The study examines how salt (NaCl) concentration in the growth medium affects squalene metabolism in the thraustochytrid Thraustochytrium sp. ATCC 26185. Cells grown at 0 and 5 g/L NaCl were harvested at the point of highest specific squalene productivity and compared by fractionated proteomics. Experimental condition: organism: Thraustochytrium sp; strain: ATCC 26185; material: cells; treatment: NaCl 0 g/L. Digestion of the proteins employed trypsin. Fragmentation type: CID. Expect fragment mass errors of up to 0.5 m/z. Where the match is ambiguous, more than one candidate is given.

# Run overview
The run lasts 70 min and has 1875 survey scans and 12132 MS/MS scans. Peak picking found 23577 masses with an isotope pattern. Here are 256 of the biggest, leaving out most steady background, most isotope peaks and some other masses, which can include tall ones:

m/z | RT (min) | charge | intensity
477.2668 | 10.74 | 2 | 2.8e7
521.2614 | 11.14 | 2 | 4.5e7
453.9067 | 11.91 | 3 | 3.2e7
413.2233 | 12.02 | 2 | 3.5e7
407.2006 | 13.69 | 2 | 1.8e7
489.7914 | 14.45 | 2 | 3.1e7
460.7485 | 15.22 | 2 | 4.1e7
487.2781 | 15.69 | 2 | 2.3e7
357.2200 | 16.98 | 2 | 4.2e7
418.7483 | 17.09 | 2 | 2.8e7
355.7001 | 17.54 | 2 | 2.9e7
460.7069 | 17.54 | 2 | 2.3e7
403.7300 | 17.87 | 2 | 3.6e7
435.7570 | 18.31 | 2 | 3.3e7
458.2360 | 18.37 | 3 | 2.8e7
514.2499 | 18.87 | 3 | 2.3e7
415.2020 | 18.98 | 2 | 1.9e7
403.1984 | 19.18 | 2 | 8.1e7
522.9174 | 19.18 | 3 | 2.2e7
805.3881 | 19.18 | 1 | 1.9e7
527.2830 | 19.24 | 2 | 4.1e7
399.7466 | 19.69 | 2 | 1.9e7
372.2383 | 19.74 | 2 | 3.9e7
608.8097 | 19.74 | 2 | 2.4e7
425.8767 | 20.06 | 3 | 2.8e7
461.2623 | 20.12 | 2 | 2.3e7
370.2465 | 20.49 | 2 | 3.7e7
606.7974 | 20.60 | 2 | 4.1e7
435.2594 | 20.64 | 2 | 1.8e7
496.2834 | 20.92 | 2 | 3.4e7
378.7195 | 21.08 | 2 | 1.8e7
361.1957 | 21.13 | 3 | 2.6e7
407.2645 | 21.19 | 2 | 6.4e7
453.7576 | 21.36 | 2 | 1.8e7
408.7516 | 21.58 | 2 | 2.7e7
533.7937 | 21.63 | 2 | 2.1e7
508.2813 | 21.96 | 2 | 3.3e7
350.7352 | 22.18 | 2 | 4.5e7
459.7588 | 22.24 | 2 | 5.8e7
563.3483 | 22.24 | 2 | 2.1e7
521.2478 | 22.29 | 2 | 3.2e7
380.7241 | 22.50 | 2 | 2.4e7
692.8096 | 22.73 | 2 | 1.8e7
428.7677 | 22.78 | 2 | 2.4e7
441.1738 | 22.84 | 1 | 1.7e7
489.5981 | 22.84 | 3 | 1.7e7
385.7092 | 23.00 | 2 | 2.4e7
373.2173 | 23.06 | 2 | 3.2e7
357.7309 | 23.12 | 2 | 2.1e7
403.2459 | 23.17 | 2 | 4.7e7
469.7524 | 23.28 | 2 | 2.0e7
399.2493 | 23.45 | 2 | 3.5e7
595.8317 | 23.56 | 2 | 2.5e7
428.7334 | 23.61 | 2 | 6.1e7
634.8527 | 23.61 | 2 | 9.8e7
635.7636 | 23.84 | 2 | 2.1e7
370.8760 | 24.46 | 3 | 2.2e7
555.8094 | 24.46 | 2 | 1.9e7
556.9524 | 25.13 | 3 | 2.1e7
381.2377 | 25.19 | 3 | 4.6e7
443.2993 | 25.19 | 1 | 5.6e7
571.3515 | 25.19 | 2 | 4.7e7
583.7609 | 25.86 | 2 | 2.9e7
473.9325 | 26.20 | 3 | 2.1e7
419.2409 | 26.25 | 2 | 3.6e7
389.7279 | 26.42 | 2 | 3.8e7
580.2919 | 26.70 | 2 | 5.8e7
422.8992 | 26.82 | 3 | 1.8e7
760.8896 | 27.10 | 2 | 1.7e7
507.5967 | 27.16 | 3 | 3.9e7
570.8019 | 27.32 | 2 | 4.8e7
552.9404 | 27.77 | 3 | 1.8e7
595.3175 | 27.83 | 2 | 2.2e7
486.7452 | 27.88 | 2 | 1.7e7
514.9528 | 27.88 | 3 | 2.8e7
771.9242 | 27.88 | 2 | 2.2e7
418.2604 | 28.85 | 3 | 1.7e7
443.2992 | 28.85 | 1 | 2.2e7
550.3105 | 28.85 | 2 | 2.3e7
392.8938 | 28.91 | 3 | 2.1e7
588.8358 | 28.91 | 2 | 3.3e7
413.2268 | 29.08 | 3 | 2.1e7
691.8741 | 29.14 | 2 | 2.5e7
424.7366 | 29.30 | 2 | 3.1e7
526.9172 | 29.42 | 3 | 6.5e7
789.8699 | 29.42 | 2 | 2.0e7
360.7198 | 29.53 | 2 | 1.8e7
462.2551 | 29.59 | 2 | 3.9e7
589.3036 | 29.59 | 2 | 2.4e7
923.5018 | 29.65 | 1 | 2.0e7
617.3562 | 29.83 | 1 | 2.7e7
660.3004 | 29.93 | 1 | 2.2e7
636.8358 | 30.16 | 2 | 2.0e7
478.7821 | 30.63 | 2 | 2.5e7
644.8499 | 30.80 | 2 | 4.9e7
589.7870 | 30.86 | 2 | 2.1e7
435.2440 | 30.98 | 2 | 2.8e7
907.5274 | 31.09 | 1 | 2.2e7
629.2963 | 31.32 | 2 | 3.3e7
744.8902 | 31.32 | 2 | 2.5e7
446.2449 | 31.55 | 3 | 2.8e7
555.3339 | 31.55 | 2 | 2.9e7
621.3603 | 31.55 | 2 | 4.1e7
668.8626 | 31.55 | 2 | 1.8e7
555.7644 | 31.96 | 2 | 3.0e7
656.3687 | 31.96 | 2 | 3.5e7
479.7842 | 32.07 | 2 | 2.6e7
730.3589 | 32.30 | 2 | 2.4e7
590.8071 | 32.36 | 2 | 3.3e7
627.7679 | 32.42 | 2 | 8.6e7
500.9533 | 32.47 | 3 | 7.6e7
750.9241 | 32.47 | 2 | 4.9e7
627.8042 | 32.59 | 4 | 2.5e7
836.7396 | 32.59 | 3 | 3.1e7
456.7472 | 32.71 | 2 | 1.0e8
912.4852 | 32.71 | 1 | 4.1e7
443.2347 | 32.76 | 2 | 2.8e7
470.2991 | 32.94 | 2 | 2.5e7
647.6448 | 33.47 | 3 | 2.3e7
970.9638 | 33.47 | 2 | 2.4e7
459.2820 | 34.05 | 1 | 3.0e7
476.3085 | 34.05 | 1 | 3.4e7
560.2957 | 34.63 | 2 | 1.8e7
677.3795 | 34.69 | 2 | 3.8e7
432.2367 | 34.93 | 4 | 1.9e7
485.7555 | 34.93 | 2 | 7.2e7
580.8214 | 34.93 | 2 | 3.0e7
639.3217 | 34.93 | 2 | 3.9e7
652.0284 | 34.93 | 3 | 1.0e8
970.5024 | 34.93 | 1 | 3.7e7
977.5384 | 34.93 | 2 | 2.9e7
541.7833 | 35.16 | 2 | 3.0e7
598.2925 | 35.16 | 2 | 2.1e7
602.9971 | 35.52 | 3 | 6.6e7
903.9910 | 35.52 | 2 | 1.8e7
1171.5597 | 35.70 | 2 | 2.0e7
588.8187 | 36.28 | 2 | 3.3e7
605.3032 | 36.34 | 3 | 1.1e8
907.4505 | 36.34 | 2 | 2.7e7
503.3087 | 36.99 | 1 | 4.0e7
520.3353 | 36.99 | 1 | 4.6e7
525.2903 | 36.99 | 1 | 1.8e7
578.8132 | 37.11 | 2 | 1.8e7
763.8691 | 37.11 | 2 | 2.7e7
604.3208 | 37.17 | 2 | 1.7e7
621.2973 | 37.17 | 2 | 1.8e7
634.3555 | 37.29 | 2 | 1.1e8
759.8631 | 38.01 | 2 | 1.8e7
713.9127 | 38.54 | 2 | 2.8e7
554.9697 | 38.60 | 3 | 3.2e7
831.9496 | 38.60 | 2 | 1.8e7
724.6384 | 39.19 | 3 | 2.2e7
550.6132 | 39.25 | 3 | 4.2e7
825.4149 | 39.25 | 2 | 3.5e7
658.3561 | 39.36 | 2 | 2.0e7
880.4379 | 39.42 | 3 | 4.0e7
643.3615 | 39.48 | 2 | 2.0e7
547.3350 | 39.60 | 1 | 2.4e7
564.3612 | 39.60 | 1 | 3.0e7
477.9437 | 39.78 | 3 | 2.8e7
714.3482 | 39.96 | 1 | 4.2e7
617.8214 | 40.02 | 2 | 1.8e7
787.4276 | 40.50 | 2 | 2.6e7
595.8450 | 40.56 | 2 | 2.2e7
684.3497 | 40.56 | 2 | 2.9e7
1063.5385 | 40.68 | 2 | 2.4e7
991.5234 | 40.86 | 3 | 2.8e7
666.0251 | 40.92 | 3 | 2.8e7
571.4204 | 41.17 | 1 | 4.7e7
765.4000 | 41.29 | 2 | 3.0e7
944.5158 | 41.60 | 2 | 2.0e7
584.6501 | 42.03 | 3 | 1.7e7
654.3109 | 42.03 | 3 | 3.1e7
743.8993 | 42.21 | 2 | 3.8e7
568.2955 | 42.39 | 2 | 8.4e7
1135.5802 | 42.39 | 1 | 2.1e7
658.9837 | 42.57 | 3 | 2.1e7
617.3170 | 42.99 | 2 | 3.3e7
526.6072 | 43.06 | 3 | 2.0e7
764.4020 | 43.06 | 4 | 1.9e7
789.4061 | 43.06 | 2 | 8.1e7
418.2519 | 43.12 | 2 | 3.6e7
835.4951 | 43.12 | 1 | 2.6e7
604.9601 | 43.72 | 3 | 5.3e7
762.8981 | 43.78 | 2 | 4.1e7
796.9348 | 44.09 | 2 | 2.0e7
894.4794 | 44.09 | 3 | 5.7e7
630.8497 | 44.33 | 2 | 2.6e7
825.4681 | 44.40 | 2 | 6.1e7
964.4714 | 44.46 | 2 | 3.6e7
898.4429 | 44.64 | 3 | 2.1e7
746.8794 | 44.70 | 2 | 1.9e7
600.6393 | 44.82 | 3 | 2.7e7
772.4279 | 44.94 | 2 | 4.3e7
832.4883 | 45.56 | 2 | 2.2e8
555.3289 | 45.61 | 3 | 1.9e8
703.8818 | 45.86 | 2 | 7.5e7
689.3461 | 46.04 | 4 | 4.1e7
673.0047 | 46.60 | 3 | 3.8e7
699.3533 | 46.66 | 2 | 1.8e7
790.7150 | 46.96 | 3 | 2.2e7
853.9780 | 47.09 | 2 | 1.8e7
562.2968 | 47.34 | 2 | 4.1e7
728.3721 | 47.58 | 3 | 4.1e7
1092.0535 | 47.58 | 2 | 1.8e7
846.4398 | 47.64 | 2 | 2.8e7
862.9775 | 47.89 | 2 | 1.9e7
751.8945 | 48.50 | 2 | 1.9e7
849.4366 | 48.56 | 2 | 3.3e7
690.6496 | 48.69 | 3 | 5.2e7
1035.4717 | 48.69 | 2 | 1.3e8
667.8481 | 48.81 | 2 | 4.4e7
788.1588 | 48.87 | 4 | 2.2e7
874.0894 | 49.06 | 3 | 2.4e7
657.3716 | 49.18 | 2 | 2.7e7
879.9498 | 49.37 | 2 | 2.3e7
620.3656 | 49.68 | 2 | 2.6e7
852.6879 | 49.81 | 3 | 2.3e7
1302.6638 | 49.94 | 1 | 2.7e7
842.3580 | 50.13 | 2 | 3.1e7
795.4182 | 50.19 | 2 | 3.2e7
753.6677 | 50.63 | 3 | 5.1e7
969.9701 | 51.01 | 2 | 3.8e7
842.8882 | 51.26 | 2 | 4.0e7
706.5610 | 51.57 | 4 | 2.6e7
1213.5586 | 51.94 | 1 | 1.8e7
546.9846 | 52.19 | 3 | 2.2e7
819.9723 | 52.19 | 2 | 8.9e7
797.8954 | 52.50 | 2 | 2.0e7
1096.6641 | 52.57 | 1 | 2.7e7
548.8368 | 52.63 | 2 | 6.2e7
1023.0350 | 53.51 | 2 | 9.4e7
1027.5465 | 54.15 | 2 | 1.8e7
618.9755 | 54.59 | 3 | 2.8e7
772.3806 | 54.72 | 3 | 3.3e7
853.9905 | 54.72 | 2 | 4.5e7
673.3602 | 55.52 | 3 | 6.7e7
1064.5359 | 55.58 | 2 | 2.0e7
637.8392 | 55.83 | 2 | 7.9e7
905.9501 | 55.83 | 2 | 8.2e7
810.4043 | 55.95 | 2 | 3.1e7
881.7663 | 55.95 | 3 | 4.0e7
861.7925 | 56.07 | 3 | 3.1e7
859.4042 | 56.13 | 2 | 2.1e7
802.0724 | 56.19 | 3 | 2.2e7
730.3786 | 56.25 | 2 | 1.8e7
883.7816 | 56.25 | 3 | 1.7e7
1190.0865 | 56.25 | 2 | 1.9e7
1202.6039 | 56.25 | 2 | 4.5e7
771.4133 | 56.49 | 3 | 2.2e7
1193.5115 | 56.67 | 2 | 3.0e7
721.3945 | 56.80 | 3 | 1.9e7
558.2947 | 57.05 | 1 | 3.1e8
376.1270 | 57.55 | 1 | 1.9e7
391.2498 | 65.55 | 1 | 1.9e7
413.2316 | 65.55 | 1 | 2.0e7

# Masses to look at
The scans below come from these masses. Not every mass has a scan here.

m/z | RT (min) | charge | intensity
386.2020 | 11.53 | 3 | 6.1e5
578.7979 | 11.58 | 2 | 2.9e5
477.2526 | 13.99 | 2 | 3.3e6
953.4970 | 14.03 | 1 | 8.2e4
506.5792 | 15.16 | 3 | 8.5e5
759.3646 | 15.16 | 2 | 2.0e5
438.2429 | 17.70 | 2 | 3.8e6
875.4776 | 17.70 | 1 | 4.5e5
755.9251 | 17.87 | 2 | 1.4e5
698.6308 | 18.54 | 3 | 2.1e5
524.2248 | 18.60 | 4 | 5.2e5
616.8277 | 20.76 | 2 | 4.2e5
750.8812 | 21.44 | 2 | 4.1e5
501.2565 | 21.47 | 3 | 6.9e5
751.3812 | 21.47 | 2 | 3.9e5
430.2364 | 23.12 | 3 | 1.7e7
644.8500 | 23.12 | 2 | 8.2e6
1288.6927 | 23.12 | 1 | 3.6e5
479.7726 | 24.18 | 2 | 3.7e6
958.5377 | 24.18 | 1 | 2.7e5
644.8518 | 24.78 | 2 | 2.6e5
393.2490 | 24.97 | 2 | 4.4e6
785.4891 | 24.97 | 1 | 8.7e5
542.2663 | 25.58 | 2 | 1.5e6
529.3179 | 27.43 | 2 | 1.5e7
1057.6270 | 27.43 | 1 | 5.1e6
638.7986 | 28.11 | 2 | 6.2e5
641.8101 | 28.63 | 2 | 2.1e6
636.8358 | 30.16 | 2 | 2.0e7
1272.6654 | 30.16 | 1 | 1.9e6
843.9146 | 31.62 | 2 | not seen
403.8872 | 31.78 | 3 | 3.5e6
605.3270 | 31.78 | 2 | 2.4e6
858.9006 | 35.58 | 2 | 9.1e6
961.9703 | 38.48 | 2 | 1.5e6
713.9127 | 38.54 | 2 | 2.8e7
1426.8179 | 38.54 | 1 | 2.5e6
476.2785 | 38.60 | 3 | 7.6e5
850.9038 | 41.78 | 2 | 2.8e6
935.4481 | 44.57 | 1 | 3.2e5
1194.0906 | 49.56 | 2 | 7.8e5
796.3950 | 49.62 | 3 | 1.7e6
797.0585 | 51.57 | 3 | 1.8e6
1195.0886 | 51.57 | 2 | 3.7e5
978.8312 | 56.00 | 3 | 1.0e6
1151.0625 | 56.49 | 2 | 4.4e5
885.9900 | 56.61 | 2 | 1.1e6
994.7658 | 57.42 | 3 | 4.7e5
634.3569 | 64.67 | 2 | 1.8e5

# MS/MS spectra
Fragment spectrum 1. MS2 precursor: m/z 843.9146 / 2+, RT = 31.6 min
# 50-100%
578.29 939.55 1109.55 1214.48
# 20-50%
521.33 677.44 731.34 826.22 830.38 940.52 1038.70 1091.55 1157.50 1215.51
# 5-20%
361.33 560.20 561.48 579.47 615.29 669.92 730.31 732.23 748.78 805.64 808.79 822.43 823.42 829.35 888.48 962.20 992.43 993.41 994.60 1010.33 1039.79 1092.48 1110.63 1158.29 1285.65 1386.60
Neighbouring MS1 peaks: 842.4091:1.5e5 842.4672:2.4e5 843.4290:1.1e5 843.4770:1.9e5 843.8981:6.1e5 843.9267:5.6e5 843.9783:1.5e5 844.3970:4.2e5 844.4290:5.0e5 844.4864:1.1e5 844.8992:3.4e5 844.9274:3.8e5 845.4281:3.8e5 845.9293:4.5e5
Suggested sequence: ATQTAGPTAAFAYTTSK, 80%; alternatively anything else, 20%
Assignments: 748.78 is y(15)-18^2; 808.79 is y(16)^2; 888.48 is y(8); 1157.50 is y(11); 1214.48 is y(12); 1215.51 is y(12) M+1; 1285.65 is y(13); 1386.60 is y(14)

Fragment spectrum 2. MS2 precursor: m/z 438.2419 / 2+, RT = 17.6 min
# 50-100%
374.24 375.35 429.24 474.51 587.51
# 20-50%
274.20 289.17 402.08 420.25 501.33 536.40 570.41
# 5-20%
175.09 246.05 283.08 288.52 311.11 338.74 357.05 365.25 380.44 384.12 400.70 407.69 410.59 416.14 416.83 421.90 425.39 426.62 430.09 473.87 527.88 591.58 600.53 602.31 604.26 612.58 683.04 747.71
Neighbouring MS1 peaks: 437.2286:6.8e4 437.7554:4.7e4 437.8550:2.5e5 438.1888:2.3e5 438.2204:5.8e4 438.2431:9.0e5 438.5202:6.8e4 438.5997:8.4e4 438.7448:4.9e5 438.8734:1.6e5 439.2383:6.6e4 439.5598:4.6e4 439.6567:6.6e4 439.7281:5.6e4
Suggested sequence: AGC(+57.02)IVTVR, 99%
Assignments: 175.09 is y(1); 274.20 is y(2); 289.17 is b(3); 374.24 is y(6)^2; 375.35 is y(3); 384.12 is b(4)-18; 402.08 is b(4); 429.24 is precursor-18^2; 474.51 is y(4); 501.33 is b(5); 570.41 is y(5)-17; 587.51 is y(5); 602.31 is b(6); 747.71 is y(6)

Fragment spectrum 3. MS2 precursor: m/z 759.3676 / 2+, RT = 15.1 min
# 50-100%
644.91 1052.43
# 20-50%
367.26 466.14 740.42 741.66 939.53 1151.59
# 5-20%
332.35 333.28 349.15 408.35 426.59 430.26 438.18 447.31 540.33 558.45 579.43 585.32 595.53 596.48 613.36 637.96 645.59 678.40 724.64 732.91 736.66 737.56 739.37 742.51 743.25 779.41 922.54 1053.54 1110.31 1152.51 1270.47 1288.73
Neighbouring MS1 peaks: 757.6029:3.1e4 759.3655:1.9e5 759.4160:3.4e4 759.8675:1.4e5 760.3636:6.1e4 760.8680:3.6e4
Suggested sequence: TQHVLC(+57.02)TGNVC(+57.02)TK, 99%
Assignments: 349.15 is b(3)-18; 367.26 is b(3); 408.35 is y(3); 438.18 is a(4); 466.14 is b(4); 579.43 is b(5); 644.91 is y(11)^2; 678.40 is y(6); 739.37 is b(6); 779.41 is y(7); 922.54 is y(8)-17; 939.53 is y(8); 1052.43 is y(9); 1053.54 is y(9) M+1; 1151.59 is y(10); 1152.51 is y(10) M+1; 1270.47 is b(11); 1288.73 is y(11)

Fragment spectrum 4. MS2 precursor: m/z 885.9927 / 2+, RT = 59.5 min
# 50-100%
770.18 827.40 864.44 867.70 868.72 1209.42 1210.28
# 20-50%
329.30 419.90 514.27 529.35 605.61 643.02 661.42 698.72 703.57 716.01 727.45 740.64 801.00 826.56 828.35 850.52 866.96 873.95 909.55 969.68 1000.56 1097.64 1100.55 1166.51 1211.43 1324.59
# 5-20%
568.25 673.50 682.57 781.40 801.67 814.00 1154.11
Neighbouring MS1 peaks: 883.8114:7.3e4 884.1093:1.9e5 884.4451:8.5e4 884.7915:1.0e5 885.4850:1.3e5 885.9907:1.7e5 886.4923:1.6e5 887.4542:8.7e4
Suggested sequence: VEILSEVQAQLNVEAK with an M+1 precursor, 35%; alternatively anything else, 65%
Assignments: 514.27 is a(5); 673.50 is y(6); 770.18 is b(7); 1000.56 is y(9); 1097.64 is b(10); 1324.59 is b(12)

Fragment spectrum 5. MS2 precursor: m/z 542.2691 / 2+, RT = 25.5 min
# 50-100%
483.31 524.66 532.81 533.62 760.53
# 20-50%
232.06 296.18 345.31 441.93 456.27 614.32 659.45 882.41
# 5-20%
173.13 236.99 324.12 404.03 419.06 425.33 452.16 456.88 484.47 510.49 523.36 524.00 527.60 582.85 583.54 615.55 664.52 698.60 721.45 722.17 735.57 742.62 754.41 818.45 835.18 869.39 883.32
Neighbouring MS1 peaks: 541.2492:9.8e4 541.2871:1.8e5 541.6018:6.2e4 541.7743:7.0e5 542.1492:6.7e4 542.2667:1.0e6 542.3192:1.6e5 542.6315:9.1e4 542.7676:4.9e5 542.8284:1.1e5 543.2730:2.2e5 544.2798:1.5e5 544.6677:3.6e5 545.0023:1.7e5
Suggested sequence: C(+57.02)YTSNLIGR, 65%; alternatively anything else, 35%
Assignments: 232.06 is y(2); 296.18 is a(2); 324.12 is b(2); 345.31 is y(3); 425.33 is b(3); 532.81 is precursor-18^2; 659.45 is y(6); 721.45 is b(6)-18; 760.53 is y(7)

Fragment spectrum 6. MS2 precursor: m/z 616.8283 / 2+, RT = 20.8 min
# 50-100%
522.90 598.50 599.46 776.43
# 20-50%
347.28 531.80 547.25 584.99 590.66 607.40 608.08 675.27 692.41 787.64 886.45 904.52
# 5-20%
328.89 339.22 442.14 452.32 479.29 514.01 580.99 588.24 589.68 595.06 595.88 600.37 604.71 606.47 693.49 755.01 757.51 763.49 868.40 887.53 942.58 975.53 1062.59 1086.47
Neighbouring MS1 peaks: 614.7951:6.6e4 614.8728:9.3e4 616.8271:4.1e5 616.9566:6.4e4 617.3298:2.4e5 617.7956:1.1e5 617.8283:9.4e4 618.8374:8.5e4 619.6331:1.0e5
Suggested sequence: GLSAQTQAESLK, 99%
Assignments: 347.28 is y(3); 531.80 is y(10)^2; 547.25 is y(5); 588.24 is y(11)^2; 608.08 is precursor-18^2; 675.27 is y(6); 757.51 is b(8); 776.43 is y(7); 868.40 is b(9)-18; 886.45 is b(9); 887.53 is b(9) M+1; 904.52 is y(8); 975.53 is y(9); 1062.59 is y(10); 1086.47 is b(11)

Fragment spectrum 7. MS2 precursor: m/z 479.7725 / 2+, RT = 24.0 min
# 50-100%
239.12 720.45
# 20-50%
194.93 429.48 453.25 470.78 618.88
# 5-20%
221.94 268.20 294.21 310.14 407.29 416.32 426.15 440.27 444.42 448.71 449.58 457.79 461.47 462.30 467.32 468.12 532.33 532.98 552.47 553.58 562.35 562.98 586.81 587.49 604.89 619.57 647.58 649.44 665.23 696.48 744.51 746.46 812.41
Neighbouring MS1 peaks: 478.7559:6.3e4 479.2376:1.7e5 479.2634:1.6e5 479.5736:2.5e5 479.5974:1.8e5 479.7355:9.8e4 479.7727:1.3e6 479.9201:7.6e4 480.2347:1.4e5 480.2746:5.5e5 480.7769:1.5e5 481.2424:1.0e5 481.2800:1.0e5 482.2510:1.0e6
Suggested sequence: THALELFK, 99%
Assignments: 239.12 is b(2); 294.21 is y(2); 310.14 is b(3); 407.29 is y(3); 429.48 is y(7)^2; 470.78 is precursor-18^2; 552.47 is b(5); 649.44 is y(5); 665.23 is b(6); 720.45 is y(6); 812.41 is b(7)

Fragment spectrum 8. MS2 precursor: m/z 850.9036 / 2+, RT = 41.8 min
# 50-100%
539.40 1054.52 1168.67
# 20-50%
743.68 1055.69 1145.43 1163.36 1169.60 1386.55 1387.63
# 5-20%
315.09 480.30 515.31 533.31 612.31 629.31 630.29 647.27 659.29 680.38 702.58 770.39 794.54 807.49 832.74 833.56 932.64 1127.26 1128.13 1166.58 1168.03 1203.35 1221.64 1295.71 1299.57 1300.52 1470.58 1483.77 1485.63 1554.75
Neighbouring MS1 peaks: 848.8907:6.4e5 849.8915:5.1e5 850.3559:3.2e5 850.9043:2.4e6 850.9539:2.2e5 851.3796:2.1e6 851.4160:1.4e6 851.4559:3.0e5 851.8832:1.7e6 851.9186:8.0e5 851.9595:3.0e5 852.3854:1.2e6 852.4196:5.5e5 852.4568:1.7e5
Suggested sequence: SQVSMNPYNTVFDAK, 99%
Assignments: 480.30 is y(4); 515.31 is b(5)-18; 533.31 is b(5); 629.31 is b(6)-18; 647.27 is b(6); 680.38 is y(6); 743.68 is y(13)^2; 794.54 is y(7); 807.49 is y(14)^2; 1054.52 is y(9); 1055.69 is y(9) M+1; 1168.67 is y(10); 1169.60 is y(10) M+1; 1221.64 is b(11); 1299.57 is y(11); 1300.52 is y(11) M+1; 1386.55 is y(12); 1387.63 is y(12) M+1; 1483.77 is b(13); 1485.63 is y(13); 1554.75 is b(14)

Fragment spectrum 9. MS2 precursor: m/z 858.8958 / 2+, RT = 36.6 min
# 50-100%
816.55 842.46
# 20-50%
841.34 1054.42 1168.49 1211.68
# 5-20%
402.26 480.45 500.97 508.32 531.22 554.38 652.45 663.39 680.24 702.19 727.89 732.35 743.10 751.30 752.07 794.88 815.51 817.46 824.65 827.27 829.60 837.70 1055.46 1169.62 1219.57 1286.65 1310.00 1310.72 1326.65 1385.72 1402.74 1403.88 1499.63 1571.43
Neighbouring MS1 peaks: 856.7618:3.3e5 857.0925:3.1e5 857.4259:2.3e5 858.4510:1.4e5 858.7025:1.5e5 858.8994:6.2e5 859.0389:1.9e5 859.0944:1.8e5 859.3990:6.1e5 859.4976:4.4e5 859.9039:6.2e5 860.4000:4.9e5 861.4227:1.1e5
Against scan 8, this peptide measures about 15.98 Da heavier. Shared peaks include that scan's y(4), y(6), y(9) and y(10). Moved by the same mass, divided by the ion's charge: that scan's b(13) to 1499.63, y(12) to 1402.74, y(13)^2 to 751.30, y(14)^2 to 815.51.
Suggested sequence: SQVSM(+15.99)NPYNTVFDAK, 99%
Assignments: 402.26 is b(4); 480.45 is y(4); 531.22 is b(5)-18; 680.24 is y(6); 702.19 is y(12)^2; 732.35 is a(7); 751.30 is y(13)^2; 815.51 is y(14)^2; 1054.42 is y(9); 1055.46 is y(9) M+1; 1168.49 is y(10); 1169.62 is y(10) M+1; 1219.57 is b(11)-18; 1385.72 is y(12)-17; 1402.74 is y(12); 1403.88 is y(12) M+1; 1499.63 is b(13)

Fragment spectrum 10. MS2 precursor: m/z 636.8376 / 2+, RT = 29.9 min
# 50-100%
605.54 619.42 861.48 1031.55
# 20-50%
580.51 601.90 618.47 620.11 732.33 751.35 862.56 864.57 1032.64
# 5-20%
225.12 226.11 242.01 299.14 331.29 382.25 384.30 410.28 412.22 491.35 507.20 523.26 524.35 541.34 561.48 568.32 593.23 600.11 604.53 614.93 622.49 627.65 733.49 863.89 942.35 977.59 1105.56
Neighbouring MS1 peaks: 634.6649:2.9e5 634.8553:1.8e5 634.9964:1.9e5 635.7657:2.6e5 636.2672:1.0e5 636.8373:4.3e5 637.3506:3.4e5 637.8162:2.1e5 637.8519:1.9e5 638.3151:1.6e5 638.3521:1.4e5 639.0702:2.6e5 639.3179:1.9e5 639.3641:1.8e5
Suggested sequence: IQGIEGALC(+57.02)SPK, 99%
Assignments: 225.12 is b(2)-17; 226.11 is y(2)-18; 242.01 is b(2); 299.14 is b(3); 331.29 is y(3); 384.30 is a(4); 412.22 is b(4); 491.35 is y(4); 523.26 is b(5)-18; 541.34 is b(5); 580.51 is y(11)^2 or b(6)-18; 604.53 is y(5); 732.33 is y(7); 733.49 is y(7) M+1; 861.48 is y(8); 862.56 is y(8) M+1; 942.35 is b(9); 1031.55 is y(10); 1032.64 is y(10) M+1

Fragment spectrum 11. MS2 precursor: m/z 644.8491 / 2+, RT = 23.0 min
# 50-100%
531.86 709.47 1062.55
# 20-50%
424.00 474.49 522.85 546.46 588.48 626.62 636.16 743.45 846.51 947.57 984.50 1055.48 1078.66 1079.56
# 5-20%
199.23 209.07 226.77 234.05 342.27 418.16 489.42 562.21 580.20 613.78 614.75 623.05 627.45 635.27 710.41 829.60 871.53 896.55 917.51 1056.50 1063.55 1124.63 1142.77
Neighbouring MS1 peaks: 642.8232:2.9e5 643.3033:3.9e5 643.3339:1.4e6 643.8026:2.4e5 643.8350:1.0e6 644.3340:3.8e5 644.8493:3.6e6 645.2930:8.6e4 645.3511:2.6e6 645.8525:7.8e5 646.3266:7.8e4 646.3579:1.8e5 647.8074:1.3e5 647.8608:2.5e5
Suggested sequence: LIDTHYGAIASK, 99%
Assignments: 199.23 is a(2); 342.27 is b(3); 424.00 is y(8)^2; 474.49 is y(9)^2; 489.42 is y(5); 522.85 is y(10)-18^2; 531.86 is y(10)^2; 546.46 is y(6); 588.48 is y(11)^2; 636.16 is precursor-18^2; 709.47 is y(7); 710.41 is y(7) M+1; 743.45 is b(6); 846.51 is y(8); 871.53 is b(8); 947.57 is y(9); 984.50 is b(9); 1055.48 is b(10); 1056.50 is b(10) M+1; 1062.55 is y(10); 1063.55 is y(10) M+1; 1124.63 is b(11)-18; 1142.77 is b(11)

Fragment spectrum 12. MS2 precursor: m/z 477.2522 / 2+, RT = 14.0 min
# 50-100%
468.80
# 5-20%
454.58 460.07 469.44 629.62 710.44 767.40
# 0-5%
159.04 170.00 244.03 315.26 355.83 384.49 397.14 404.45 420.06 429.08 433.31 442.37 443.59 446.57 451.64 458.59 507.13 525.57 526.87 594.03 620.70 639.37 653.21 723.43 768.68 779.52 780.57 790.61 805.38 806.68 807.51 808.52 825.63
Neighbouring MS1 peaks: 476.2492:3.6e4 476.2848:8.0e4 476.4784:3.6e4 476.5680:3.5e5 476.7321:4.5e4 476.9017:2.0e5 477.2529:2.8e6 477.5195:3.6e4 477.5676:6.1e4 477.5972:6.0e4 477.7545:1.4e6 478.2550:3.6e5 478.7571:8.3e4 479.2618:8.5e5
Suggested sequence: WGANAGLHK, 99%
Assignments: 244.03 is b(2); 315.26 is b(3); 454.58 is y(4); 525.57 is y(5); 639.37 is y(6); 710.44 is y(7); 767.40 is y(8); 790.61 is b(8)-17; 807.51 is b(8)

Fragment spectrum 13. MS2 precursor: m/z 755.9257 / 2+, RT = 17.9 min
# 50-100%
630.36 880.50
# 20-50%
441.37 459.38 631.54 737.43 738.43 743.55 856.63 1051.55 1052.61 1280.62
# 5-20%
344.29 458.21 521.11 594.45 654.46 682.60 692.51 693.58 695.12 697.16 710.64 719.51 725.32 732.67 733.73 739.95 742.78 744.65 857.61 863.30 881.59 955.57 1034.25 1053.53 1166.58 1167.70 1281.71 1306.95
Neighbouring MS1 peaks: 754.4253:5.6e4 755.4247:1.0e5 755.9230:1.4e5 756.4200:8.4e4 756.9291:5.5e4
Suggested sequence: TKNNPVLIGNPGTGK with an M+1 precursor, 99%
Assignments: 441.37 is b(4)-17 or y(5)-18; 458.21 is b(4); 459.38 is y(5); 630.36 is y(7); 631.54 is y(7) M+1; 654.46 is b(6); 682.60 is b(14)^2; 725.32 is y(8)-18; 743.55 is y(8); 744.65 is y(8) M+1; 856.63 is y(9); 857.61 is y(9) M+1; 880.50 is b(8); 881.59 is b(8) M+1; 955.57 is y(10); 1051.55 is b(10); 1052.61 is y(11); 1053.53 is y(11) M+1; 1166.58 is y(12); 1167.70 is y(12) M+1; 1280.62 is y(13); 1281.71 is y(13) M+1; 1306.95 is b(13)

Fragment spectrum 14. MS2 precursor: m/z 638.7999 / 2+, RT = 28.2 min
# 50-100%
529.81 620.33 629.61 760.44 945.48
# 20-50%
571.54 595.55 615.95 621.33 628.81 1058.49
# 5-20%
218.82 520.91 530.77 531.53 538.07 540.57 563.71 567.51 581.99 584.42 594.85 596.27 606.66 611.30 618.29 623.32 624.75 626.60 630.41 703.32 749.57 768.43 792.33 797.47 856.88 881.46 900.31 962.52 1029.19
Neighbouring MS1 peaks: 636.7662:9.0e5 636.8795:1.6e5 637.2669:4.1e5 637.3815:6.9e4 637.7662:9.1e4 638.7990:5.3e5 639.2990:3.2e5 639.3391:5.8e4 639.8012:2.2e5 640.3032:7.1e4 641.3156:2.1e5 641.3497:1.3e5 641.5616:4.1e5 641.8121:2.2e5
Suggested sequence: SMIGQGYYETK, 99%
Assignments: 529.81 is y(9)^2; 595.55 is y(10)^2; 629.61 is precursor-18^2; 703.32 is y(5); 760.44 is y(6); 900.31 is b(8); 945.48 is y(8); 1058.49 is y(9)

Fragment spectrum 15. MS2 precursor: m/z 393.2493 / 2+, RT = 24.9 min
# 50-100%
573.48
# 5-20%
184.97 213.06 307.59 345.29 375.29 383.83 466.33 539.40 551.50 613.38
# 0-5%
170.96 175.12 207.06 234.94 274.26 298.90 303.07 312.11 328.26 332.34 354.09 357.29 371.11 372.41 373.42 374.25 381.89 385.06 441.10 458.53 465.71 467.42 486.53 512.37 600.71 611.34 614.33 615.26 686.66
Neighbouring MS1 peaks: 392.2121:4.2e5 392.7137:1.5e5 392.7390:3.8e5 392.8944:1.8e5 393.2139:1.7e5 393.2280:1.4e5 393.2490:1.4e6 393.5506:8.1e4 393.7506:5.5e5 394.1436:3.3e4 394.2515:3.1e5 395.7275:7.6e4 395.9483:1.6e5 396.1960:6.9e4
Suggested sequence: VIDLAVR, 99%
Assignments: 175.12 is y(1); 213.06 is b(2); 274.26 is y(2); 345.29 is y(3); 512.37 is b(5); 573.48 is y(5); 611.34 is b(6)

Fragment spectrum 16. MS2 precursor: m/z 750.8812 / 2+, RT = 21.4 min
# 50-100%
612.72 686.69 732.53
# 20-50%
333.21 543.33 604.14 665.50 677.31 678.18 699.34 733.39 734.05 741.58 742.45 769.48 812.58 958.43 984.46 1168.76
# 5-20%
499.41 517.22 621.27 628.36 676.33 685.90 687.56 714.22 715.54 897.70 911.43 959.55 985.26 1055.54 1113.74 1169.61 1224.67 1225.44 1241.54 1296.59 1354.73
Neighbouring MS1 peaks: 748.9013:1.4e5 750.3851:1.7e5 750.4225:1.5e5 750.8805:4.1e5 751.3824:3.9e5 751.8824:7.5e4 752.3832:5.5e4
Suggested sequence: MQQESKPEPIWK, 99%
Assignments: 333.21 is y(2); 517.22 is b(4); 543.33 is y(4); 604.14 is b(5); 621.27 is y(10)^2; 714.22 is b(6)-18; 732.53 is b(6); 733.39 is b(6) M+1; 741.58 is precursor-18^2; 769.48 is y(6); 897.70 is y(7); 958.43 is b(8); 959.55 is b(8) M+1; 984.46 is y(8); 1055.54 is b(9); 1113.74 is y(9); 1168.76 is b(10); 1169.61 is b(10) M+1; 1224.67 is y(10)-17; 1241.54 is y(10); 1354.73 is b(11)

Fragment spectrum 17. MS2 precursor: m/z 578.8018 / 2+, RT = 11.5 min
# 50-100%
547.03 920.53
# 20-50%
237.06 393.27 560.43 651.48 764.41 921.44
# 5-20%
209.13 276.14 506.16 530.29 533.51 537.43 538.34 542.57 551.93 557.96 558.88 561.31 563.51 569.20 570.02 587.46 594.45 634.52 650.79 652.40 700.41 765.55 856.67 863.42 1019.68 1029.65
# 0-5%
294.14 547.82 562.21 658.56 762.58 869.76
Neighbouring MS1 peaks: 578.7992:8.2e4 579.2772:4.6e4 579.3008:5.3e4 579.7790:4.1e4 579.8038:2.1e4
Suggested sequence: HVGVIGGGTM(+15.99)GR, 99%
Assignments: 209.13 is a(2); 237.06 is b(2); 276.14 is b(3)-18; 294.14 is b(3); 393.27 is b(4); 506.16 is b(5); 537.43 is y(5); 563.51 is b(6); 570.02 is precursor-18^2; 594.45 is y(6); 651.48 is y(7); 652.40 is y(7) M+1; 764.41 is y(8); 765.55 is y(8) M+1; 863.42 is y(9); 920.53 is y(10); 921.44 is y(10) M+1; 1019.68 is y(11)

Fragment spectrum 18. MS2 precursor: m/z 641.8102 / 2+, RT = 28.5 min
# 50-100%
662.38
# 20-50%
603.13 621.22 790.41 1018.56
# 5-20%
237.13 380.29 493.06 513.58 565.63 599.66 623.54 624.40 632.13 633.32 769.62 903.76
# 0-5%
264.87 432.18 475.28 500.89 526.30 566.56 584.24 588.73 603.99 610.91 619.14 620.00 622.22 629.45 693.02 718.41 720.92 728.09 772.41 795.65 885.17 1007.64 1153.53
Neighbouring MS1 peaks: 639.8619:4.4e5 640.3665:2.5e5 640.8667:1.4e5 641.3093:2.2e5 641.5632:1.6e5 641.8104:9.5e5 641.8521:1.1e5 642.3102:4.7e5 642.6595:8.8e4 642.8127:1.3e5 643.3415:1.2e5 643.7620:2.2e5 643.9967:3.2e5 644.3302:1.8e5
Suggested sequence: TYDLQPTMGTR, 99%
Assignments: 237.13 is a(2); 380.29 is b(3); 475.28 is b(4)-18; 493.06 is b(4); 603.13 is b(5)-18; 603.99 is b(5)-18 M+1; 621.22 is b(5); 622.22 is b(5) M+1; 662.38 is y(6); 718.41 is b(6); 772.41 is y(7)-18; 790.41 is y(7); 903.76 is y(8); 1007.64 is b(9); 1018.56 is y(9)

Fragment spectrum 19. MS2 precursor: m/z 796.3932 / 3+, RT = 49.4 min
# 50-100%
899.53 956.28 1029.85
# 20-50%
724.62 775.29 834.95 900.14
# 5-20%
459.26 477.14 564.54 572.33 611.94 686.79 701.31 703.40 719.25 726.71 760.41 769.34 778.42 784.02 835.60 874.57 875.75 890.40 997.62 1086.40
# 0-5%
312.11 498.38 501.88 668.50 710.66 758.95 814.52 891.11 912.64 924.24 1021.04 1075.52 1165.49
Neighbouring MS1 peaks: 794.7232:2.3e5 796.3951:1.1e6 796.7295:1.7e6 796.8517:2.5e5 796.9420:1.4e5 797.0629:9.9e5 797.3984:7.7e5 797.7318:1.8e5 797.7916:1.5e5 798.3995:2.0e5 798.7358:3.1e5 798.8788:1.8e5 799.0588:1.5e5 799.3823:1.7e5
Suggested sequence: DTIM(+15.99)IEGM(+15.99)ELGYKNPVLFER, 99%
Assignments: 312.11 is b(3)-18; 459.26 is b(4)-18; 477.14 is b(4); 501.88 is y(8)^2; 572.33 is b(5)-18; 668.50 is y(11)^2; 686.79 is y(17)^3; 701.31 is b(6)-18; 719.25 is b(6); 724.62 is y(18)^3; 760.41 is y(6); 814.52 is b(14)^2; 834.95 is y(14)^2; 874.57 is y(7); 890.40 is y(15)-18^2; 899.53 is y(15)^2; 912.64 is b(16)^2; 956.28 is y(16)^2; 1029.85 is y(17)^2

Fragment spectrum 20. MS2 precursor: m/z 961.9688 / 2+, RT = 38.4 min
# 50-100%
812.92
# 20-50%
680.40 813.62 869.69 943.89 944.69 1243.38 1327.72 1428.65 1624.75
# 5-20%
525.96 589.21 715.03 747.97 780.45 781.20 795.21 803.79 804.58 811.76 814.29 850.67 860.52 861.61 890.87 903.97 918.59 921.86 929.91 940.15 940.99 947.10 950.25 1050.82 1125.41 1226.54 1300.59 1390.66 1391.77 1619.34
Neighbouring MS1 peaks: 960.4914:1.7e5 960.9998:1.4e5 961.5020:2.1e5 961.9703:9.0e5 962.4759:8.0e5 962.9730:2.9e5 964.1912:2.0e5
Suggested sequence: ANIPVTTTM(+15.99)QGLGGFDER, 99%
Assignments: 680.40 is y(6); 715.03 is y(13)^2; 780.45 is b(8)-18; 812.92 is y(15)^2; 850.67 is y(8); 860.52 is y(16)-18^2; 869.69 is y(16)^2; 1125.41 is y(10); 1226.54 is y(11); 1243.38 is b(12); 1300.59 is b(13); 1327.72 is y(12); 1428.65 is y(13); 1624.75 is y(15)

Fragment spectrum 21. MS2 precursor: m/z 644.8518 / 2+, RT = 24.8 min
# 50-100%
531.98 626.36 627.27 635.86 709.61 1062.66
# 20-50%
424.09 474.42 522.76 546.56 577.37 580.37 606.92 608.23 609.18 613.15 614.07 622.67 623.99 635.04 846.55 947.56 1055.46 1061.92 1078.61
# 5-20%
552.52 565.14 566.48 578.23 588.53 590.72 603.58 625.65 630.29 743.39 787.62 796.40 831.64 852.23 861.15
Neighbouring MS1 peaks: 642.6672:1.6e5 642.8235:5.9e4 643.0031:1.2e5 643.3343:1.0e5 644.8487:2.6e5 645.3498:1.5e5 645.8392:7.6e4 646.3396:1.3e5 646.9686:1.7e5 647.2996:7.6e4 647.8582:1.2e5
Same precursor as scan 11, but 2 min later. Recurring here: scan 11's y(7), y(8), y(8)^2, y(9), y(9)^2, y(10), y(10)^2 and y(11)^2.
Suggested sequence: LIDTHYGAIASK, 99%
Assignments: 424.09 is y(8)^2; 474.42 is y(9)^2; 531.98 is y(10)^2; 546.56 is y(6); 552.52 is a(5); 580.37 is b(5); 588.53 is y(11)^2; 635.86 is precursor-18^2; 709.61 is y(7); 743.39 is b(6); 846.55 is y(8); 947.56 is y(9); 1055.46 is b(10); 1062.66 is y(10)

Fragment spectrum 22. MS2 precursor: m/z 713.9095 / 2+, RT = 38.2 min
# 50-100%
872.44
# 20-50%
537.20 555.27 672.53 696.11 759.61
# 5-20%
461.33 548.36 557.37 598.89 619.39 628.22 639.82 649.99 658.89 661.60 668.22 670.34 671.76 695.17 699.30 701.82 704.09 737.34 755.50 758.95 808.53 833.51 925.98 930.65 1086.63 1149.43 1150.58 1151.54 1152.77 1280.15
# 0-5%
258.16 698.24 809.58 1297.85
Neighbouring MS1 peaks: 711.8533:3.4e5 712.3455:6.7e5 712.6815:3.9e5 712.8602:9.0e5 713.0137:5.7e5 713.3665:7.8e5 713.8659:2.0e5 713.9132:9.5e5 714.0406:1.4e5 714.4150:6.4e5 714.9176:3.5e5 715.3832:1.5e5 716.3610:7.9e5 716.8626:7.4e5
Suggested sequence: IVQTILSDPALEK, 99%
Assignments: 258.16 is y(2)-18; 537.20 is b(5)-18; 555.27 is b(5); 557.37 is y(5); 598.89 is y(11)-18^2; 668.22 is b(6); 672.53 is y(6); 737.34 is b(7)-18; 755.50 is b(7); 759.61 is y(7); 872.44 is y(8); 1086.63 is y(10); 1151.54 is b(11)

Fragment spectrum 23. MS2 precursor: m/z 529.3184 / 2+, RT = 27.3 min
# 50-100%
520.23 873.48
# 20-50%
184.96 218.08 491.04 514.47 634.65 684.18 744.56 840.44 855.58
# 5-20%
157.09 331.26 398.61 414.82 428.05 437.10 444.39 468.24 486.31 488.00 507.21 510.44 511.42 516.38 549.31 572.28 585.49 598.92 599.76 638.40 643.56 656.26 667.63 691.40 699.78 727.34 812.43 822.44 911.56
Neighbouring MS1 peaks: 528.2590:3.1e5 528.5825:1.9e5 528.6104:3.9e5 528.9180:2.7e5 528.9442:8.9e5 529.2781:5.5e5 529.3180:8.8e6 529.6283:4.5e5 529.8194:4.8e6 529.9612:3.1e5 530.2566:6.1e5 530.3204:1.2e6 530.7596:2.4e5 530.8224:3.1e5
Suggested sequence: AIETAQLLAK, 99%
Assignments: 157.09 is a(2); 184.96 is b(2); 218.08 is y(2); 331.26 is y(3); 437.10 is y(8)^2; 444.39 is y(4); 468.24 is b(5)-18; 486.31 is b(5); 520.23 is precursor-18^2; 572.28 is y(5); 643.56 is y(6); 727.34 is b(7); 744.56 is y(7); 812.43 is a(8); 822.44 is b(8)-18; 840.44 is b(8); 873.48 is y(8); 911.56 is b(9)

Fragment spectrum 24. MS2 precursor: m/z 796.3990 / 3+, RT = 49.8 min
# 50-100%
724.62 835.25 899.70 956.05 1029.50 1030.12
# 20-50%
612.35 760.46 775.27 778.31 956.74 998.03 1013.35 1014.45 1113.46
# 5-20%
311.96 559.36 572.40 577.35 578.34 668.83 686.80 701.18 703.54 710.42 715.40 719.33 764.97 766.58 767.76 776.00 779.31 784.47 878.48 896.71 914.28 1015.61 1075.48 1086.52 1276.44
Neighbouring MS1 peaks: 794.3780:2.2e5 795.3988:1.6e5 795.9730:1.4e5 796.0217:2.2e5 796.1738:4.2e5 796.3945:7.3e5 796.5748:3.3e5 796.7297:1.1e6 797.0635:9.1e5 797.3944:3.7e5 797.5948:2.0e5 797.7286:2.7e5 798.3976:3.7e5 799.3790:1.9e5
The same precursor as scan 19 and at about the same time. Shared peaks include scan 19's y(6), y(11)^2, y(14)^2, y(15)^2, y(16)^2, y(17)^2, y(17)^3 and y(18)^3.
Suggested sequence: DTIM(+15.99)IEGM(+15.99)ELGYKNPVLFER, 90%
Assignments: 572.40 is b(5)-18; 668.83 is y(11)^2; 686.80 is y(17)^3; 701.18 is b(6)-18; 719.33 is b(6); 724.62 is y(18)^3; 760.46 is y(6); 835.25 is y(14)^2; 899.70 is y(15)^2; 956.05 is y(16)^2; 1029.50 is y(17)^2; 1086.52 is y(18)^2

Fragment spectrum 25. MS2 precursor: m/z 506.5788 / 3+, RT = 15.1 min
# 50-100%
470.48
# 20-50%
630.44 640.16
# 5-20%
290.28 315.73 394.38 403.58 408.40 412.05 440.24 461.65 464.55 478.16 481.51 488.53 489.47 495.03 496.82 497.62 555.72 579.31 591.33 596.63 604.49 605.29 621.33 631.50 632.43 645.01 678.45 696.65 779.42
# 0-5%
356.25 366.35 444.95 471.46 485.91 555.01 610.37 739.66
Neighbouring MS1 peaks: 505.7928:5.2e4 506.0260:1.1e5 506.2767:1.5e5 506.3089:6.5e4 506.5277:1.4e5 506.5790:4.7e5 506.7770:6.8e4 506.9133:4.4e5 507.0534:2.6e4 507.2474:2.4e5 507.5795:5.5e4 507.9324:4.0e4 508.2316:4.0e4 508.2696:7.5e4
Same neutral mass as scan 3, at another charge and at about the same time. The peaks in common include scan 3's b(5), y(3), y(6), y(7) and y(11)^2.
Suggested sequence: TQHVLC(+57.02)TGNVC(+57.02)TK, 99%
Assignments: 408.40 is y(3); 470.48 is y(8)^2; 579.31 is b(5); 621.33 is y(5); 645.01 is y(11)^2; 678.45 is y(6); 779.42 is y(7)

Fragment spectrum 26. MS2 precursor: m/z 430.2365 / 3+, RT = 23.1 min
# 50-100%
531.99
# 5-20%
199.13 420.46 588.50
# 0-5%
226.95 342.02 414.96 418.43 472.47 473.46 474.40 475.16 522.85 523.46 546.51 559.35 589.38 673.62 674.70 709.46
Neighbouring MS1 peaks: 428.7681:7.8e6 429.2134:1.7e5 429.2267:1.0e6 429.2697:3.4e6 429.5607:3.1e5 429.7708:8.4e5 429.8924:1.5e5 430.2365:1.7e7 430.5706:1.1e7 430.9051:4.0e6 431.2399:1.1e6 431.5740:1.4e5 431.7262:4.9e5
The same neutral mass as scan 21, at another charge, but 2 min earlier. Recurring here: that scan's y(7), y(9)^2, y(10)^2 and y(11)^2.
Suggested sequence: LIDTHYGAIASK, 99%
Assignments: 199.13 is a(2); 474.40 is y(9)^2; 522.85 is y(10)-18^2; 531.99 is y(10)^2; 588.50 is y(11)^2; 709.46 is y(7)

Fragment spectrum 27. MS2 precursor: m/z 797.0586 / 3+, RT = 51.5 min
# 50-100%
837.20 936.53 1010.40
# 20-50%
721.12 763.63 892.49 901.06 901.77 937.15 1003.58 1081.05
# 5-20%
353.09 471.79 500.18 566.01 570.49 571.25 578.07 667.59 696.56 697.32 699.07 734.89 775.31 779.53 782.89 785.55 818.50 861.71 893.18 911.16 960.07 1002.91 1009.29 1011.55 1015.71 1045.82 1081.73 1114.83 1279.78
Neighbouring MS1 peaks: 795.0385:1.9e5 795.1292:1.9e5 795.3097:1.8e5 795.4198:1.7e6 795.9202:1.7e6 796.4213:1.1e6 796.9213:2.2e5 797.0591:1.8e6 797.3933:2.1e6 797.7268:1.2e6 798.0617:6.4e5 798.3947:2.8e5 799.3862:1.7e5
Suggested sequence: EVAAFAQFGSDLDAATQHQLNR, 90%
Assignments: 353.09 is b(4)-18; 500.18 is b(5)-18; 667.59 is b(13)-18^2 or y(5); 721.12 is y(20)^3; 734.89 is y(13)^2; 763.63 is y(14)^2; 837.20 is y(15)^2; 861.71 is b(17)^2; 901.06 is y(16)^2; 936.53 is y(17)^2; 1010.40 is y(18)^2; 1045.82 is y(19)^2; 1081.05 is y(20)^2

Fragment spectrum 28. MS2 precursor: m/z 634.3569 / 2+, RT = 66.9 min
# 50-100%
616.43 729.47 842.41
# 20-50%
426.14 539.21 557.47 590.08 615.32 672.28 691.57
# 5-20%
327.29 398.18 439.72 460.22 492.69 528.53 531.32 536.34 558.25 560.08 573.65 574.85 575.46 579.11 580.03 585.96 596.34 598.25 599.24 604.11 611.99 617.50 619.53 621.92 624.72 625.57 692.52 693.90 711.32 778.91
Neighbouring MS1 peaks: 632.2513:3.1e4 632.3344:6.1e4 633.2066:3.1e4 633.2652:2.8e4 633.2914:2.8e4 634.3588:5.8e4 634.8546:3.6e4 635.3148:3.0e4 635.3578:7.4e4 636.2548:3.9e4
Suggested sequence: IVNVIGDPIDGR, 99%
Assignments: 327.29 is b(3); 398.18 is a(4); 426.14 is b(4); 460.22 is y(4); 528.53 is y(10)^2; 539.21 is b(5); 557.47 is y(5); 596.34 is b(6); 672.28 is y(6); 711.32 is b(7) or y(7)-18; 729.47 is y(7); 842.41 is y(8)

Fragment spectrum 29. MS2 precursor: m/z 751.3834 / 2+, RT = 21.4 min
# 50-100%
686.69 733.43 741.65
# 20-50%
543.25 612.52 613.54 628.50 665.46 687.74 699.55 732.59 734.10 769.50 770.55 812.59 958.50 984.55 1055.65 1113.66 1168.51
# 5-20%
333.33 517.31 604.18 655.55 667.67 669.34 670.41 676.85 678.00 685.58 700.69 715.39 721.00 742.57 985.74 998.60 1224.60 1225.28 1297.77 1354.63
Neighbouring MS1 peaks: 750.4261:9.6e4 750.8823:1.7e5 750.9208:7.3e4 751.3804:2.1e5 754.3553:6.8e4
Suggested sequence: MQQESKPEPIWK with an M+1 precursor, 99%
Assignments: 333.33 is y(2); 517.31 is b(4); 543.25 is y(4); 604.18 is b(5); 612.52 is y(10)-18^2; 655.55 is y(5)-17; 678.00 is b(11)^2; 685.58 is y(11)^2; 715.39 is b(6)-17; 732.59 is b(6); 741.65 is precursor-18^2; 769.50 is y(6); 770.55 is y(6) M+1; 958.50 is b(8); 984.55 is y(8); 985.74 is y(8) M+1; 1055.65 is b(9); 1113.66 is y(9); 1168.51 is b(10); 1224.60 is y(10)-17; 1354.63 is b(11)

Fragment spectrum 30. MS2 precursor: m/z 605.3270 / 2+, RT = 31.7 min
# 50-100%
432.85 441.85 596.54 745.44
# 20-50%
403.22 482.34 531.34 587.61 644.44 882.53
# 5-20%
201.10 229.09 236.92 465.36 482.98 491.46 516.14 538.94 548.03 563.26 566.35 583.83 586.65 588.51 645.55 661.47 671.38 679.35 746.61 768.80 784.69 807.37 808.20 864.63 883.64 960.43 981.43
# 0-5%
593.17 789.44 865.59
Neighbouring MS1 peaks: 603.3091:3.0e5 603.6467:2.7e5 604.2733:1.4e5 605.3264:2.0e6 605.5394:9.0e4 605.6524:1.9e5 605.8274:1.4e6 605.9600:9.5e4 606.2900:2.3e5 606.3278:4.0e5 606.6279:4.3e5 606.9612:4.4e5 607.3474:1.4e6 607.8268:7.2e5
Suggested sequence: DLVHTLQPMR, 99%
Assignments: 201.10 is a(2); 229.09 is b(2); 403.22 is y(3); 432.85 is y(7)-18^2; 441.85 is y(7)^2; 465.36 is b(4); 482.34 is y(8)-18^2; 491.46 is y(8)^2; 531.34 is y(4); 538.94 is y(9)-18^2; 548.03 is y(9)^2; 566.35 is b(5); 596.54 is precursor-18^2; 644.44 is y(5); 645.55 is y(5) M+1; 661.47 is b(6)-18; 679.35 is b(6); 745.44 is y(6); 746.61 is y(6) M+1; 789.44 is b(7)-18; 807.37 is b(7); 808.20 is b(7) M+1; 864.63 is y(7)-18; 882.53 is y(7); 883.64 is y(7) M+1; 981.43 is y(8)

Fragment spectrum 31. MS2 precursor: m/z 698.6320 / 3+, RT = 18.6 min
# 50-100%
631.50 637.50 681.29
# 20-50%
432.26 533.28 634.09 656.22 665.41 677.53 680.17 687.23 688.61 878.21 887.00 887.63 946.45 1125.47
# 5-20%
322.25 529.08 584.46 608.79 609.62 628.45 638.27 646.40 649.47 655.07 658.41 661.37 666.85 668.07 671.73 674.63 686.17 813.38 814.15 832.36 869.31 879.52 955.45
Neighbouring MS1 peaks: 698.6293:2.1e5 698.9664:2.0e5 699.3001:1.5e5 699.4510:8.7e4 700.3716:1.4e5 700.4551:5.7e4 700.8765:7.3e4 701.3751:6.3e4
Suggested sequence: LAHFYAHESC(+57.02)GQC(+57.02)TPC(+57.02)R, 98%
Assignments: 322.25 is b(3); 432.26 is y(3); 529.08 is b(9)^2; 533.28 is y(4); 608.79 is b(10)^2; 637.50 is b(11)^2 or y(15)^3; 813.38 is y(13)^2; 878.21 is y(7) or y(14)-18^2; 887.00 is y(14)^2; 946.45 is y(15)-18^2; 955.45 is y(15)^2; 1125.47 is y(9)

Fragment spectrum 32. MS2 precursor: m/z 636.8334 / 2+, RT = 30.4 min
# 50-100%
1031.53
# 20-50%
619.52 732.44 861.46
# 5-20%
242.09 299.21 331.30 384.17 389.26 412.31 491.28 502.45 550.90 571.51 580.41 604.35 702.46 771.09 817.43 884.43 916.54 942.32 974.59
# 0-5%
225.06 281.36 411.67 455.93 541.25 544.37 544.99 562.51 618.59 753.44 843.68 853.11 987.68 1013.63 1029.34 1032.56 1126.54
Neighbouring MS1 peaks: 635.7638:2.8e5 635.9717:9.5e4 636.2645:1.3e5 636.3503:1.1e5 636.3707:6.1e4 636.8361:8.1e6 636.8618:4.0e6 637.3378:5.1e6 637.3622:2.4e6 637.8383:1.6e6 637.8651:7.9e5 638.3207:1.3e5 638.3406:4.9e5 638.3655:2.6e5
The same precursor as scan 10. Shared peaks include scan 10's b(4), b(5), y(3), y(4), y(5), y(7), y(8) and y(10).
Suggested sequence: IQGIEGALC(+57.02)SPK, 99%
Assignments: 225.06 is b(2)-17; 242.09 is b(2); 299.21 is b(3); 331.30 is y(3); 384.17 is a(4); 412.31 is b(4); 491.28 is y(4); 541.25 is b(5); 580.41 is y(11)^2 or b(6)-18; 604.35 is y(5); 732.44 is y(7); 861.46 is y(8); 974.59 is y(9); 1013.63 is y(10)-18; 1031.53 is y(10); 1032.56 is y(10) M+1; 1126.54 is b(11)

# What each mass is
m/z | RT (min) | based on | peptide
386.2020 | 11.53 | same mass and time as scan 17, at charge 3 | HVGVIGGGTM(+15.99)GR
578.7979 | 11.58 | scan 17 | HVGVIGGGTM(+15.99)GR
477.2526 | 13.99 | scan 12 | WGANAGLHK
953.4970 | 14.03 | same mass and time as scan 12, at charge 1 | WGANAGLHK
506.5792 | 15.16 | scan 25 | TQHVLC(+57.02)TGNVC(+57.02)TK
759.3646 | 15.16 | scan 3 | TQHVLC(+57.02)TGNVC(+57.02)TK
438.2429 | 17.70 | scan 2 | AGC(+57.02)IVTVR
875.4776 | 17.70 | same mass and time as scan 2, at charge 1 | AGC(+57.02)IVTVR
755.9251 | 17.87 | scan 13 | TKNNPVLIGNPGTGK with an M+1 precursor
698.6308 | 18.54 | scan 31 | LAHFYAHESC(+57.02)GQC(+57.02)TPC(+57.02)R
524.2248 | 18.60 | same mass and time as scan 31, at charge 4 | LAHFYAHESC(+57.02)GQC(+57.02)TPC(+57.02)R
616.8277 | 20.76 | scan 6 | GLSAQTQAESLK
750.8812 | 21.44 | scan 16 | MQQESKPEPIWK
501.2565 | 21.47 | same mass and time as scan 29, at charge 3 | MQQESKPEPIWK with an M+1 precursor
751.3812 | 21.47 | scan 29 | MQQESKPEPIWK with an M+1 precursor
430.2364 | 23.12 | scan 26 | LIDTHYGAIASK
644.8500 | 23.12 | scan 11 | LIDTHYGAIASK
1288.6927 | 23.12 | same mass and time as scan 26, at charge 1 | LIDTHYGAIASK
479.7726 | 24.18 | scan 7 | THALELFK
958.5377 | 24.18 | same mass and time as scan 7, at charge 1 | THALELFK
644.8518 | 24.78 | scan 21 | LIDTHYGAIASK
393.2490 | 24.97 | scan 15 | VIDLAVR
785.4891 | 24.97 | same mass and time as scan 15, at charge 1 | VIDLAVR
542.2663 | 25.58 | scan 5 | C(+57.02)YTSNLIGR (uncertain)
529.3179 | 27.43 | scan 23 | AIETAQLLAK
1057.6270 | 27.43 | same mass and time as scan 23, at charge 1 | AIETAQLLAK
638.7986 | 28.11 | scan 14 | SMIGQGYYETK
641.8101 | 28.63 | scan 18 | TYDLQPTMGTR
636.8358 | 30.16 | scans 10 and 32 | IQGIEGALC(+57.02)SPK
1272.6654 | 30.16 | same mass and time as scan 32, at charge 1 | IQGIEGALC(+57.02)SPK
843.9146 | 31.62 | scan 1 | ATQTAGPTAAFAYTTSK (uncertain)
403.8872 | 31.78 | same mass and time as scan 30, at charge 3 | DLVHTLQPMR
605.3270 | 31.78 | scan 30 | DLVHTLQPMR
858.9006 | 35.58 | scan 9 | SQVSM(+15.99)NPYNTVFDAK
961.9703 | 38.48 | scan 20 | ANIPVTTTM(+15.99)QGLGGFDER
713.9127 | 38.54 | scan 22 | IVQTILSDPALEK
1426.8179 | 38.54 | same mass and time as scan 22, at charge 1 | IVQTILSDPALEK
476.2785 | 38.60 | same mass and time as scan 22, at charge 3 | IVQTILSDPALEK
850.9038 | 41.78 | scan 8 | SQVSMNPYNTVFDAK
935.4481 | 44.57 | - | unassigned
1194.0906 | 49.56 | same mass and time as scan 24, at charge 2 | DTIM(+15.99)IEGM(+15.99)ELGYKNPVLFER
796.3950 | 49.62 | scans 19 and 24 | DTIM(+15.99)IEGM(+15.99)ELGYKNPVLFER
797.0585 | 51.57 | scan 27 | EVAAFAQFGSDLDAATQHQLNR
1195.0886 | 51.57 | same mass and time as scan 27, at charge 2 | EVAAFAQFGSDLDAATQHQLNR
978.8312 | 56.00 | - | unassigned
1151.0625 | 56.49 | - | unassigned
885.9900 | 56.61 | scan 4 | VEILSEVQAQLNVEAK with an M+1 precursor (only a guess)
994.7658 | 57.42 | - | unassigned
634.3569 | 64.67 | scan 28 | IVNVIGDPIDGR